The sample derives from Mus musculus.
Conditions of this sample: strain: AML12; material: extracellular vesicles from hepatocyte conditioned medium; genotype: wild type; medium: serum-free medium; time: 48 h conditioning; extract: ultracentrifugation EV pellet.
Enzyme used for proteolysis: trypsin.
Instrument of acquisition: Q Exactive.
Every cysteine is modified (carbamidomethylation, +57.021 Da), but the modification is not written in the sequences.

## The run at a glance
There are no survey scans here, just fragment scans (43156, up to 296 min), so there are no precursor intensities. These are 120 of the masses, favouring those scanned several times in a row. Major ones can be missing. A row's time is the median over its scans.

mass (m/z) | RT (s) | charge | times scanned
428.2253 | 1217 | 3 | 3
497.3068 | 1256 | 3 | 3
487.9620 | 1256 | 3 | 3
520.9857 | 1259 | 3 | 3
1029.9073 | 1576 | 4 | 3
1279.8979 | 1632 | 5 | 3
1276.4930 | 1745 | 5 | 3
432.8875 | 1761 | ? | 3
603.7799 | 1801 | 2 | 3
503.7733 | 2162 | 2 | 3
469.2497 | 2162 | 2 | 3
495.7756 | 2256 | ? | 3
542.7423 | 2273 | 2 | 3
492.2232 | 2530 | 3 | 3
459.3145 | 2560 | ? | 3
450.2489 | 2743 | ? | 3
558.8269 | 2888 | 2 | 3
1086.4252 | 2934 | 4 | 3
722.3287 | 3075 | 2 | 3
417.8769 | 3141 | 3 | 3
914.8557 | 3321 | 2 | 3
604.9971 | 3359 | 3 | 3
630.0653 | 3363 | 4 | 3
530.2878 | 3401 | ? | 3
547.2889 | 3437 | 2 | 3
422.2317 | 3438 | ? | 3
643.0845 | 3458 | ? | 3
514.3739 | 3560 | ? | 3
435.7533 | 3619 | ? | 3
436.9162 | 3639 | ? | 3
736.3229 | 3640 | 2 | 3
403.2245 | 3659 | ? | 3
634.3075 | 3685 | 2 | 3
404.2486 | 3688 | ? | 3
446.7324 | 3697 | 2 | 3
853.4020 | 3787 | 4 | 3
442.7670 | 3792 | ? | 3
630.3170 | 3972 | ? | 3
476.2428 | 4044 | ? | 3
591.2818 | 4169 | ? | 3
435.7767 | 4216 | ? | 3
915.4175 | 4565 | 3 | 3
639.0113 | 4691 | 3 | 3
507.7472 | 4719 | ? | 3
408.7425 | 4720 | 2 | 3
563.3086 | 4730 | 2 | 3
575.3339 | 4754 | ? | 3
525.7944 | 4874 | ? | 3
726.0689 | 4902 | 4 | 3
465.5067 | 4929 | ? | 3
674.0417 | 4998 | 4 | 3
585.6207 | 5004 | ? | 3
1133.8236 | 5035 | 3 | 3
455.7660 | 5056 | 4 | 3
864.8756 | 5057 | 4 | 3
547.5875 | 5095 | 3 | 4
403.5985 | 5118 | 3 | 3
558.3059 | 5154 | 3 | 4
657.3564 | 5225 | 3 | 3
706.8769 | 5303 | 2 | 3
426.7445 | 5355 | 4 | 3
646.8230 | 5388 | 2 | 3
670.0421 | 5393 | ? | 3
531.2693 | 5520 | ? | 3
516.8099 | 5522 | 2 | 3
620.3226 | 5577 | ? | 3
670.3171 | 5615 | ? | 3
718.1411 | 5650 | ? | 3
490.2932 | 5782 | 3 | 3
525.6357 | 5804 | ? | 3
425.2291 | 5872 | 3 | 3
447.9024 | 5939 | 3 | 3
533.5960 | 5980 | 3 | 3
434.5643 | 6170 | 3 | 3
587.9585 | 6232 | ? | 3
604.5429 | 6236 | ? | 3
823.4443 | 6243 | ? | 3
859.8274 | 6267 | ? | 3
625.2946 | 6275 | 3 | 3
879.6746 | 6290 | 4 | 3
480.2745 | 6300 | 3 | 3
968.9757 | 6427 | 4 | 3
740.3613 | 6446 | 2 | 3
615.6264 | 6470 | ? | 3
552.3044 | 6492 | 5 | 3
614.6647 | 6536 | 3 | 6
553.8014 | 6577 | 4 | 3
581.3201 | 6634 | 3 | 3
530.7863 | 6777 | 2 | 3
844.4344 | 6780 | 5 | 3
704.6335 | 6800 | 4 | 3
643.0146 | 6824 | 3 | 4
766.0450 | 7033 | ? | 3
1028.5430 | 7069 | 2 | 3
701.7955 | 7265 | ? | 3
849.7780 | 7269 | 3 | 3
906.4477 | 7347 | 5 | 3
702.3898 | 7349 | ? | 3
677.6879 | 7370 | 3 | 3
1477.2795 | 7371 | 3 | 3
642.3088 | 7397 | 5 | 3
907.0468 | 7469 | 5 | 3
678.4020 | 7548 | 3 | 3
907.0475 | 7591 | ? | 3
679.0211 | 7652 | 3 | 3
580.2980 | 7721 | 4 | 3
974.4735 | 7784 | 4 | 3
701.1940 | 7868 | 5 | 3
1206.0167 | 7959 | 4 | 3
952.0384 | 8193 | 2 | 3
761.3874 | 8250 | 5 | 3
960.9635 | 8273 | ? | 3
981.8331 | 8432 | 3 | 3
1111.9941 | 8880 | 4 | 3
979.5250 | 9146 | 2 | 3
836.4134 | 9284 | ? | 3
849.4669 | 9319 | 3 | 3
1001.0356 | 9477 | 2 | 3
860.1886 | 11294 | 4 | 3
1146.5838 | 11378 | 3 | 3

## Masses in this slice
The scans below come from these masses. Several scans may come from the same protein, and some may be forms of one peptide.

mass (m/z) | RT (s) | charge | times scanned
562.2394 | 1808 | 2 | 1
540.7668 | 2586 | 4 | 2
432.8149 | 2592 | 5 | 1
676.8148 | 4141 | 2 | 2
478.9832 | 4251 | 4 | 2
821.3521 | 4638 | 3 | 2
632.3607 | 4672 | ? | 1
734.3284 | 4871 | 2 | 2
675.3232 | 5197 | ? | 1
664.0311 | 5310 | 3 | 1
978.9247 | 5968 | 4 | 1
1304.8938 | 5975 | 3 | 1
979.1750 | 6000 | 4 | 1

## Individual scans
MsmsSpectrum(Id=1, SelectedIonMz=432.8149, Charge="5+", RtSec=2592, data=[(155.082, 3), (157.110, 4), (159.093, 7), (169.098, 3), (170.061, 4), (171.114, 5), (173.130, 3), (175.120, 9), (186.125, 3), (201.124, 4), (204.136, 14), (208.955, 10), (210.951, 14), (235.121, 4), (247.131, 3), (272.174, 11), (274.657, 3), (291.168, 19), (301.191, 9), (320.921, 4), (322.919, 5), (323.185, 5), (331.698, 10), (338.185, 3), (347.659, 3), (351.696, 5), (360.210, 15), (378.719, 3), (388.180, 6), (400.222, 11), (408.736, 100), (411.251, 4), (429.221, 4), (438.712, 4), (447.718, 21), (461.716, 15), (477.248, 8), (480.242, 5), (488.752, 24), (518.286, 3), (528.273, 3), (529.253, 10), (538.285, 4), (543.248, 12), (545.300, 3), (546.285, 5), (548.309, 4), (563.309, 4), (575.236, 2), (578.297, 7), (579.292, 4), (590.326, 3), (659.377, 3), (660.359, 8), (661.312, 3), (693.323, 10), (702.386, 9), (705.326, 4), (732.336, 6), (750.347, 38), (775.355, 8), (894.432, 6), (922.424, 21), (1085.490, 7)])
Peaks accounted for: y1 +R 175.120; y2 +P 272.174; y5 2+ +PHR 331.698; y6 2+ +G 360.210; y7 2+ +P 408.736; y8 2+ +C 488.752; y9 2+ +V 538.285; b2 +VT 201.124; b3 +H 338.185; b5 +AH 546.285; b6 +N[Deamidated] 661.312; b8 +GG 775.355; b8 2+ 388.180; b9 +F 922.424; b9 2+ 461.716; b10 +Y 1085.490; b10 2+ 543.248; y1-H2O 157.110; y3-NH3 411.251; y4-NH3 548.309; y4-NH3 2+ 274.657; y5-NH3 2+ 323.185; y6-NH3 702.386; y6-NH3 2+ 351.696; y7-NH3 2+ 400.222; y8-NH3 2+ 480.242; b5-H2O 528.273; a2 173.130; a5 518.286; a9 894.432; PG internal 155.082; PH internal 235.121; PGPHR internal 545.300
Putative peptide: VTHAHN[Deamidated]GGFYVCPGPHRPR
Confidence: 0.98
From: Env (A0A068EVR8)

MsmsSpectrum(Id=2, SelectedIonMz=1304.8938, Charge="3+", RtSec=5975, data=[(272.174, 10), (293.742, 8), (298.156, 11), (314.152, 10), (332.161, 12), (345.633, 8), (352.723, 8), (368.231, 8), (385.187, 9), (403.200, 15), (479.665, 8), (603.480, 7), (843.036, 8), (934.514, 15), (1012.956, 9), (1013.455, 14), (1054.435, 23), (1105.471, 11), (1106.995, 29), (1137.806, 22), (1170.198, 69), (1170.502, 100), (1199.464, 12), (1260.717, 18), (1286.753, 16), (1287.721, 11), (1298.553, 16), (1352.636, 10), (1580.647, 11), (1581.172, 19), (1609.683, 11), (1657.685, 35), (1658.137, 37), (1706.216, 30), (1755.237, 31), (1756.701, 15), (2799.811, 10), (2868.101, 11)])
Peaks accounted for: y2 +PR 272.174; y8 934.514; y11 +CEE 1352.636; y17 2+ 1012.956; y19 2+ +ST 1106.995; y28 2+ 1580.647; y30 2+ +PG 1657.685; y31 2+ +P 1706.216; b4 403.200; b3-H2O 298.156; b4-H2O 385.187; prec-NH3 3+ 1298.553; PFS-H2O internal 314.152; PFS internal 332.161; y17 2+ M+1 1013.455
Putative peptide: APFSPPPGPPCCSGSSDSTPGCSRDCEEPLTSYTPR via the M+2 peak
Confidence: 0.90
From: Env (A0A068EVR8)

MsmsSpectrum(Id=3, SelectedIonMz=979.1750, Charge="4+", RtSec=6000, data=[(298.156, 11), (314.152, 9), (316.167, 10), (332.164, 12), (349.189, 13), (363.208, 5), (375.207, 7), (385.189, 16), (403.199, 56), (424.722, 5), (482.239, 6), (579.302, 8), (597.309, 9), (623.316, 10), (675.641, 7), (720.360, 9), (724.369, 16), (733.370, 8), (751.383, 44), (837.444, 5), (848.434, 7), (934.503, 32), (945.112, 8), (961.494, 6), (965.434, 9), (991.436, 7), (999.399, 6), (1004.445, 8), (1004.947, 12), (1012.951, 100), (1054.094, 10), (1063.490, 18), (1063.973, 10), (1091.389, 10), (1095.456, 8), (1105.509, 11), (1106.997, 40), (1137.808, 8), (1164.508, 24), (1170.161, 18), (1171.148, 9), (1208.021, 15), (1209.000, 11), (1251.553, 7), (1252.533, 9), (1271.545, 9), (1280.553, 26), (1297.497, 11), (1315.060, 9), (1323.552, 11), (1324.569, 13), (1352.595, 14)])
Peaks accounted for: y5 623.316; y6 +T 724.369; y7 +L 837.444; y8 +P 934.503; y17 2+ 1012.951; y17 3+ 675.641; y18 2+ +T 1063.490; y19 2+ +S 1106.997; y20 2+ +D 1164.508; y21 2+ +S 1208.021; y22 2+ +S 1251.553; y24 2+ +SG 1323.552; y28 3+ 1054.094; y31 3+ +PPG 1137.808; y32 3+ +P 1170.161; y35 3+ +PFS 1280.553; b3 +APF 316.167; b4 +S 403.199; b6 +PP 597.309; b8 +PG 751.383; b9 +P 848.434; b11 +PC 1105.509; b13 +CS 1352.595; y17-NH3 2+ 1004.445; y23-NH3 2+ 1271.545; y24-NH3 2+ 1315.060; b3-H2O 298.156; b4-H2O 385.189; b5-H2O 482.239; b6-H2O 579.302; b8-H2O 733.370; a4 375.207; PFS-H2O internal 314.152; PFS internal 332.164; PPPG internal 349.189; y17-NH3 2+ M+1 1004.947
Putative peptide: APFSPPPGPPCCSGSSDSTPGCSRDCEEPLTSYTPR via the M+3 peak
Confidence: 0.99
From: Env (A0A068EVR8)

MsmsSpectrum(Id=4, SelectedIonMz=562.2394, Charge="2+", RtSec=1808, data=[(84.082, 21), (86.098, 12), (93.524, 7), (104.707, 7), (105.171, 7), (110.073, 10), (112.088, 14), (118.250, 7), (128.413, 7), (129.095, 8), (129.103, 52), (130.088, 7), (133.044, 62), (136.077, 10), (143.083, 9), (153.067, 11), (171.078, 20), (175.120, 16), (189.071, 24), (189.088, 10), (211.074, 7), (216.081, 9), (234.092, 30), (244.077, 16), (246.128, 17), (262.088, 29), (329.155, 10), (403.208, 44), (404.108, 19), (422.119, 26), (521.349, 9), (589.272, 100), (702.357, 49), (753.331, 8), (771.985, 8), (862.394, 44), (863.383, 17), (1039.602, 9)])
Peaks accounted for: nothing assigned
Putative peptide: unassigned

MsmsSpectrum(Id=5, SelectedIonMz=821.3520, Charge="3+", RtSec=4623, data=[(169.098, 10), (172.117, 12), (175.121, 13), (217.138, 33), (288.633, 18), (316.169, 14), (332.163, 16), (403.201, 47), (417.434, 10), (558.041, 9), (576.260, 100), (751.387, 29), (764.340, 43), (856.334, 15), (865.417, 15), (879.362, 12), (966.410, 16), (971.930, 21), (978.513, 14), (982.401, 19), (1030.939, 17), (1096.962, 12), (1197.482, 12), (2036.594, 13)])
Peaks accounted for: y1 +R 175.121; y5 576.260; y5 2+ 288.633; y7 +ST 764.340; y8 +D 879.362; y9 +S 966.410; y12 +SGS 1197.482; y16 2+ 856.334; b2 +AP 169.098; b3 +F 316.169; b4 +S 403.201; b8 751.387; PFS internal 332.163
Putative peptide: APFSPPPGPPCCSGSSDSTPGCSR
Confidence: 0.90
From: Env (A0A068EVR8)

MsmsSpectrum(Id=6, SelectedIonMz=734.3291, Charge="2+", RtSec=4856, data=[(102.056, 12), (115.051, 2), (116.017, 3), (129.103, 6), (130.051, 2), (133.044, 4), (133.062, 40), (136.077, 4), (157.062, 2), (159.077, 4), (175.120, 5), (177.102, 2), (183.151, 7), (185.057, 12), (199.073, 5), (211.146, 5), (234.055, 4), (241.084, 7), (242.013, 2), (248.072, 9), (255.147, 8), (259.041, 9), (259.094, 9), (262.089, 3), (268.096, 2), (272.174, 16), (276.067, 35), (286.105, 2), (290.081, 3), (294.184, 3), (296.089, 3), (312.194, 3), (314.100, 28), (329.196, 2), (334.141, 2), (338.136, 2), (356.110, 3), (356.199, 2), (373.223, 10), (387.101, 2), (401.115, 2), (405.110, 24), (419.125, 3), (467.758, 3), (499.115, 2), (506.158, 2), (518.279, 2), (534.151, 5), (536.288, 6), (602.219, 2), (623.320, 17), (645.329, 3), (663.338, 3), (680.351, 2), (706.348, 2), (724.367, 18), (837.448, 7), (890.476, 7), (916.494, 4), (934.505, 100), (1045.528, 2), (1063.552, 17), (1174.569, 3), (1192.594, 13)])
Peaks accounted for: y1 +R 175.120; y2 +P 272.174; y3 +T 373.223; y4 +Y 536.288; y5 +S 623.320; y6 +T 724.367; y7 +L 837.448; y8 +P 934.505; y8 2+ 467.758; y9 +E 1063.552; y10 +E 1192.594; b2 +DC 276.067; b3 +E 405.110; b4 +E 534.151; y2-NH3 255.147; y3-NH3 356.199; y4-H2O 518.279; y8-H2O 916.494; y9-H2O 1045.528; b3-H2O 387.101; a2 248.072; a4 506.158; PL-CO internal 183.151; PL internal 211.146; EE-H2O internal 241.084; EE internal 259.094; CE-CO internal 262.089; CE internal 290.081; PLT-H2O internal 294.184; PLT internal 312.194; CEE-H2O internal 401.115; CEE internal 419.125; PLTSYT internal 663.338; imm(E) 102.056; imm(C(cam)) 133.044; imm(Y) 136.077
Putative peptide: DCEEPLTSYTPR
Confidence: 0.99
From: Env (A0A068EVR8)

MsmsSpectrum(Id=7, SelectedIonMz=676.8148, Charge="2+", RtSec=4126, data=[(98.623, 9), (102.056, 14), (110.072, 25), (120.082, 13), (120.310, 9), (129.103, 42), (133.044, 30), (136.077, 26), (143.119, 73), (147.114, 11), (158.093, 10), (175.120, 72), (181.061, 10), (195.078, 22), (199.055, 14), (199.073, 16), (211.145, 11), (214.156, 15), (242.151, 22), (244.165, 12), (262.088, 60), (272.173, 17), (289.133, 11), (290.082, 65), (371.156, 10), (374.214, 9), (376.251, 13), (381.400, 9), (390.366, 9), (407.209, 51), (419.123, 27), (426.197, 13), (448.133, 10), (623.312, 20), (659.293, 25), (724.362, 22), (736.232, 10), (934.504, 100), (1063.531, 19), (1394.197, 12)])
Against scan 6, this peptide measures about 115.03 Da lighter. Recurring here: scan 6's y1, y2, y5, y6, y8 and y9. Moved by the same mass: scan 6's b3 to 290.082 (b2 here), b4 to 419.123 (b3 here).
Peaks accounted for: y1 +R 175.120; y2 +P 272.173; y5 +SYT 623.312; y6 +T 724.362; y8 +PL 934.504; y9 +E 1063.531; b2 +CE 290.082; b3 +E 419.123; y1-NH3 158.093; a1 133.044; a2 262.088; PL internal 211.145; imm(E) 102.056; imm(Y) 136.077
Putative peptide: CEEPLTSYTPR
Confidence: 0.99
From: Env (A0A068EVR8)

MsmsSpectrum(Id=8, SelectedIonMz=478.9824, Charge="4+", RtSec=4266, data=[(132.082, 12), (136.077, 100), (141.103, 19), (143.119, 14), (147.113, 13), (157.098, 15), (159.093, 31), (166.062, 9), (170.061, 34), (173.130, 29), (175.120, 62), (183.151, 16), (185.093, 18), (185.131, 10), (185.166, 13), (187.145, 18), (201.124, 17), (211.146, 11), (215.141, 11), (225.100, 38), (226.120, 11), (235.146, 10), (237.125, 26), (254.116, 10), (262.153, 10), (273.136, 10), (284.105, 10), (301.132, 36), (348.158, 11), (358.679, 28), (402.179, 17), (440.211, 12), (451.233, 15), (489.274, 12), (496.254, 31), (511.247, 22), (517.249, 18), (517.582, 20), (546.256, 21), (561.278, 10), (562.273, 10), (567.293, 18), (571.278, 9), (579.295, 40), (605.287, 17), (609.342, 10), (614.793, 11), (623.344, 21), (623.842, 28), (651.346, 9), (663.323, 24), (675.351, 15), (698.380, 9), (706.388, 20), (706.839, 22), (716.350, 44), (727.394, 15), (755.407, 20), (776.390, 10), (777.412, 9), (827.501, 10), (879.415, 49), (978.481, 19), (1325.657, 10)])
Peaks accounted for: y1 +R 175.120; y3 +FE 451.233; y3 2+ 226.120; y4 +Q 579.295; y5 +H 716.350; y5 2+ 358.679; y6 +Y 879.415; y6 2+ 440.211; y7 +V 978.481; y8 2+ +Y 571.278; y9 2+ +S 614.793; y10 2+ +P 663.323; y11 2+ +S 706.839; y12 3+ +H 517.249; y14 3+ +TY 605.287; b2 +VT 201.124; y4-H2O 561.278; y4-NH3 562.273; a2 173.130; SP-CO internal 157.098; SP internal 185.093; HS internal 225.100; YH-CO internal 273.136; YH internal 301.132; PSY internal 348.158; TYH internal 402.179; imm(Y) 136.077; y12 3+ M+1 517.582
Putative peptide: VTYHSPSYVYHQFER
Confidence: 0.99
From: Env (A0A068EVR8)

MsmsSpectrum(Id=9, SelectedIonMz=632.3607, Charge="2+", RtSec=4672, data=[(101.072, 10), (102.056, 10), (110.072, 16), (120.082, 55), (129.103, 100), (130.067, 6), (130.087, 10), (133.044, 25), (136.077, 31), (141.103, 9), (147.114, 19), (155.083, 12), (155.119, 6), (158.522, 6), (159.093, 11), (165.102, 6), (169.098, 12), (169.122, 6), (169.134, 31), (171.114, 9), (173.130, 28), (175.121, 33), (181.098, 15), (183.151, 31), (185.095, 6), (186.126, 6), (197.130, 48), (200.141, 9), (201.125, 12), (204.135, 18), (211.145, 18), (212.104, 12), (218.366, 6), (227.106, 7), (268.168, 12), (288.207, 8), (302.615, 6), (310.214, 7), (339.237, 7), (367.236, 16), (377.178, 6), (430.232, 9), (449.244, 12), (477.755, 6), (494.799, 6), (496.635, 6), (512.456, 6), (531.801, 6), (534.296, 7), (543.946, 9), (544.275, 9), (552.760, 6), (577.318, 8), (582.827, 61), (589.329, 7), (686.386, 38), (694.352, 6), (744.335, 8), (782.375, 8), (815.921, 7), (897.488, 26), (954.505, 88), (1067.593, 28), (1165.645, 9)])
Peaks accounted for: y1 +R 175.121; y3 +SD 377.178; y5 +VL 589.329; y6 +P 686.386; y8 +PN 897.488; y8 2+ 449.244; y9 +G 954.505; y9 2+ 477.755; y10 +I 1067.593; y10 2+ 534.296; y11 2+ +P 582.827; b2 +VP 197.130; b3 +I 310.214; b4 +G 367.236; a2 169.134; PIG internal 268.168
Putative peptide: VPIGPNPVLSDR
Confidence: 0.99
From: Env (A0A068EVR8)

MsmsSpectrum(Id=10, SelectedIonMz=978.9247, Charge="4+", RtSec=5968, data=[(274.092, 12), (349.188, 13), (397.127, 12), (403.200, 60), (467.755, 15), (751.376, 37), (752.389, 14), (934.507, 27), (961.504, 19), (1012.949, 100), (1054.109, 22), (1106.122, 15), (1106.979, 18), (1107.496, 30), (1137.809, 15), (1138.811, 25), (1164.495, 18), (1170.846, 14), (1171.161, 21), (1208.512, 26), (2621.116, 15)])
Peaks accounted for: y8 934.507; y8 2+ 467.755; y17 2+ 1012.949; y19 2+ +ST 1106.979; y20 2+ +D 1164.495; y28 3+ 1054.109; y31 3+ +PPG 1137.809; b4 403.200; b8 751.376; PPPG internal 349.188
Putative peptide: APFSPPPGPPCCSGSSDSTPGCSRDCEEPLTSYTPR via the M+2 peak
Confidence: 0.60
From: Env (A0A068EVR8), if the peptide is right

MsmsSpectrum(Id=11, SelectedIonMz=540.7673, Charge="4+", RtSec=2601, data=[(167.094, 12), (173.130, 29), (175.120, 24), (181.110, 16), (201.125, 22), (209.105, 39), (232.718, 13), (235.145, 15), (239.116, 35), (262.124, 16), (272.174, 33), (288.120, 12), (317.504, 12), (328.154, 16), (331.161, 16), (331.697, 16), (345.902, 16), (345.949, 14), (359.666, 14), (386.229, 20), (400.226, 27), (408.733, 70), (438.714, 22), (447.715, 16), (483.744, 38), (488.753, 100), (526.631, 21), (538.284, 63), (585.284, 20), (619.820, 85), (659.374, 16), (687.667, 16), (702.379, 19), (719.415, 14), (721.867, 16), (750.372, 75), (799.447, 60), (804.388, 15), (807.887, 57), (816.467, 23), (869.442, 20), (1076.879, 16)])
Same neutral mass as scan 1, at another charge and at about the same time. The peaks in common include that scan's b2, y1, y2, y5 2+, y7 2+, y8 2+ and y9 2+.
Peaks accounted for: y1 +R 175.120; y2 +P 272.174; y5 2+ +PHR 331.697; y6 +G 719.415; y7 +P 816.467; y7 2+ 408.733; y8 2+ +C 488.753; y9 2+ +V 538.284; y10 2+ +Y 619.820; y12 2+ +GF 721.867; y13 2+ +G 750.372; y14 2+ +N[Deamidated] 807.887; y18 3+ 687.667; b2 +VT 201.125; b6 2+ 331.161; b7 2+ +G 359.666; y6-NH3 702.379; y7-NH3 799.447; y7-NH3 2+ 400.226; a2 173.130; HA-CO internal 181.110; HA internal 209.105; TH internal 239.116
Putative peptide: VTHAHN[Deamidated]GGFYVCPGPHRPR
Confidence: 0.98
From: Env (A0A068EVR8)

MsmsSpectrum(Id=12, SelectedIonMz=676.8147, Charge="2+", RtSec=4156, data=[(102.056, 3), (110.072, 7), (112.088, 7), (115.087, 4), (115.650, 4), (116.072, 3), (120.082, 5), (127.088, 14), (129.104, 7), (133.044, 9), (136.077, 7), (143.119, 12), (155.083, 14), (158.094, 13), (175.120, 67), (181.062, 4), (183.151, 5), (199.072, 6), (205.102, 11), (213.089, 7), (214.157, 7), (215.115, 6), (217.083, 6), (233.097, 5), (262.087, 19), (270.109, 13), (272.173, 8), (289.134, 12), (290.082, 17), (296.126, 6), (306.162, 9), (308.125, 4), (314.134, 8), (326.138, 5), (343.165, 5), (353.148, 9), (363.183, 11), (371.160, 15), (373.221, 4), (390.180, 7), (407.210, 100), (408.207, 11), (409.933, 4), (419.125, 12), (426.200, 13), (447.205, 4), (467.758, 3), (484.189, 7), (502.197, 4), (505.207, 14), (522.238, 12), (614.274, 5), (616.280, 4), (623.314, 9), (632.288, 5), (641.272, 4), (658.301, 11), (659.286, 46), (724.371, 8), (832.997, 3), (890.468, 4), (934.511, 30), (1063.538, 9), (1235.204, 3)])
The same precursor as scan 7. Shared peaks include that scan's b2, b3, y1, y2, y5, y6, y8 and y9.
Peaks accounted for: y1 +R 175.120; y2 +P 272.173; y3 +T 373.221; y5 +SY 623.314; y6 +T 724.371; y8 +PL 934.511; y8 2+ 467.758; y9 +E 1063.538; b2 +CE 290.082; b3 +E 419.125; y1-NH3 158.094; a1 133.044; a2 262.087; imm(E) 102.056; imm(R-NH3) 112.088; imm(Y) 136.077
Putative peptide: CEEPLTSYTPR
Confidence: 0.99
From: Env (A0A068EVR8)

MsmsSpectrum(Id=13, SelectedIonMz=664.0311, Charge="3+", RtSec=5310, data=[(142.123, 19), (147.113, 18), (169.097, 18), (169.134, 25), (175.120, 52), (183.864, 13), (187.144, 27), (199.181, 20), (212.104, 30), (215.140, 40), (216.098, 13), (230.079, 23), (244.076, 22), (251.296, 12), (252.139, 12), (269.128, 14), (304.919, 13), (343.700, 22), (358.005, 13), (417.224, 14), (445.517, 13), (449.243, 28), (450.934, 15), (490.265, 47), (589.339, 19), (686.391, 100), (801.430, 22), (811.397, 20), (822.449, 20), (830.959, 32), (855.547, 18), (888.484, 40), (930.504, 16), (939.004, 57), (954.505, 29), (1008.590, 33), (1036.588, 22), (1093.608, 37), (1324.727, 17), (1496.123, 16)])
Compared with scan 9, the neutral mass is about 726.36 Da heavier. The peaks in common include scan 9's y1, y5, y6, y8 2+ and y9. Shifted by that mass: that scan's b3 to 1036.588 (b10 here), b4 to 1093.608 (b11 here).
Peaks accounted for: y1 +R 175.120; y4 +LSD 490.265; y5 +V 589.339; y6 +P 686.391; y6 2+ 343.700; y8 2+ +PN 449.243; y9 +G 954.505; y16 2+ 830.959; y17 2+ +D 888.484; y18 2+ +T 939.004; b2 +IT 215.140; b10 1036.588; b11 +G 1093.608; y16-NH3 2+ 822.449; y18-NH3 2+ 930.504; a2 187.144; a10 1008.590; PN internal 212.104; GPN internal 269.128
Putative peptide: ITDSGPRVPIGPNPVLSDR
Confidence: 0.99
From: Env (A0A068EVR8)

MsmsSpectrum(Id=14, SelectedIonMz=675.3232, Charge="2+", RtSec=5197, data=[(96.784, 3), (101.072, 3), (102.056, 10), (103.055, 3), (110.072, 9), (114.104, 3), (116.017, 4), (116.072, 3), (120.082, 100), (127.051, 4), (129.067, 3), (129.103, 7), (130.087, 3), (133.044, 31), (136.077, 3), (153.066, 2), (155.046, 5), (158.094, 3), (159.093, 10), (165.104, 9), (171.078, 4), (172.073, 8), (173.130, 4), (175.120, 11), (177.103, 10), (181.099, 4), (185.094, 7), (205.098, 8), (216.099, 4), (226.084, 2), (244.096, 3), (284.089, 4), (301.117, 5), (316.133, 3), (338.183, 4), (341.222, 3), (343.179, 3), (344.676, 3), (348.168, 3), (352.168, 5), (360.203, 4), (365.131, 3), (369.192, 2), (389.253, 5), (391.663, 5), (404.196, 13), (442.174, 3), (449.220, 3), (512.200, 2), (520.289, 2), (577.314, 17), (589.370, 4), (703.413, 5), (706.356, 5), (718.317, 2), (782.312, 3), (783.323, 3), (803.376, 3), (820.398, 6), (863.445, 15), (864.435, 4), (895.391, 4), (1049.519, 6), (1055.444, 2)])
Peaks accounted for: y1 +R 175.120; y3 +TI 389.253; y5 +SL 589.370; y6 +N 703.413; y7 +C 863.445; y8 +W 1049.519; b2 +GN 172.073; b3 +E 301.117; y1-NH3 158.094; b2-NH3 155.046; b3-NH3 284.089; imm(E) 102.056; imm(C(cam)) 133.044; imm(W) 159.093
Putative peptide: GNEWCNSLTIR
Confidence: 0.99
From: Env (A0A068EVR8)

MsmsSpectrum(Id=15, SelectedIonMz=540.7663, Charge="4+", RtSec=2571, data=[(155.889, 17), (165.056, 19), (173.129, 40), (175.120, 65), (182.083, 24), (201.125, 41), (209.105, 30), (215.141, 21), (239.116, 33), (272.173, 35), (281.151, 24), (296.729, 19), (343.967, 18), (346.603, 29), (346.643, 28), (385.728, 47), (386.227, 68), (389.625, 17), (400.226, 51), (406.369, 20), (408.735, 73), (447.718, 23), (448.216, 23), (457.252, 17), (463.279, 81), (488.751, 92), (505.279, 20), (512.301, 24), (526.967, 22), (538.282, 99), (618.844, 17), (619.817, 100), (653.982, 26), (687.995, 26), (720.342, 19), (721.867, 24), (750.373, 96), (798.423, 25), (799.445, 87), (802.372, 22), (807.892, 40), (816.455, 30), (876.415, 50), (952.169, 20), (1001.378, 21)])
The same neutral mass as scan 1, in a different charge state and at about the same time. Recurring here: scan 1's b2, y1, y2, y7 2+, y8 2+ and y9 2+.
Peaks accounted for: y1 +R 175.120; y2 +P 272.173; y7 816.455; y7 2+ 408.735; y8 2+ +C 488.751; y9 2+ +V 538.282; y10 2+ +Y 619.817; y12 2+ +GF 721.867; y13 2+ +G 750.373; y14 2+ +N[Deamidated] 807.892; y15 2+ +H 876.415; y17 3+ +HA 653.982; b2 +VT 201.125; y7-NH3 799.445; y7-NH3 2+ 400.226; a2 173.129; HA internal 209.105; TH internal 239.116
Putative peptide: VTHAHN[Deamidated]GGFYVCPGPHRPR
Confidence: 0.98
From: Env (A0A068EVR8)

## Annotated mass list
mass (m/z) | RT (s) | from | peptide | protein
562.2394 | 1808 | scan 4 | unknown | -
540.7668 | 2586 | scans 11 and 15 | VTHAHN[Deamidated]GGFYVCPGPHRPR | Env (A0A068EVR8)
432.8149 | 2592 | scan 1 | VTHAHN[Deamidated]GGFYVCPGPHRPR | Env (A0A068EVR8)
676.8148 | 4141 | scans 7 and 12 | CEEPLTSYTPR | Env (A0A068EVR8)
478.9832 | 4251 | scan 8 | VTYHSPSYVYHQFER | Env (A0A068EVR8)
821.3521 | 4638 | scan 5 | APFSPPPGPPCCSGSSDSTPGCSR | Env (A0A068EVR8)
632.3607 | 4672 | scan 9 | VPIGPNPVLSDR | Env (A0A068EVR8)
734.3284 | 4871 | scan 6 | DCEEPLTSYTPR | Env (A0A068EVR8)
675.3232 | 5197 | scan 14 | GNEWCNSLTIR | Env (A0A068EVR8)
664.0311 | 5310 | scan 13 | ITDSGPRVPIGPNPVLSDR | Env (A0A068EVR8)
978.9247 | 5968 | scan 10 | APFSPPPGPPCCSGSSDSTPGCSRDCEEPLTSYTPR via the M+2 peak (uncertain) | Env (A0A068EVR8), if the peptide is right
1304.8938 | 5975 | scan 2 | APFSPPPGPPCCSGSSDSTPGCSRDCEEPLTSYTPR via the M+2 peak | Env (A0A068EVR8)
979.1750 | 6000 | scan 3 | APFSPPPGPPCCSGSSDSTPGCSRDCEEPLTSYTPR via the M+3 peak | Env (A0A068EVR8)

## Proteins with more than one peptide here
- Scans 1, 2, 3, 5, 6, 7, 8, 9, 11, 12, 13, 14 and 15: 9 peptides of Env (A0A068EVR8). These scans cover residues 93-128, 141-159, 211-221, 259-277 and 450-464 of its 669 residues. Scan 10 may belong here too.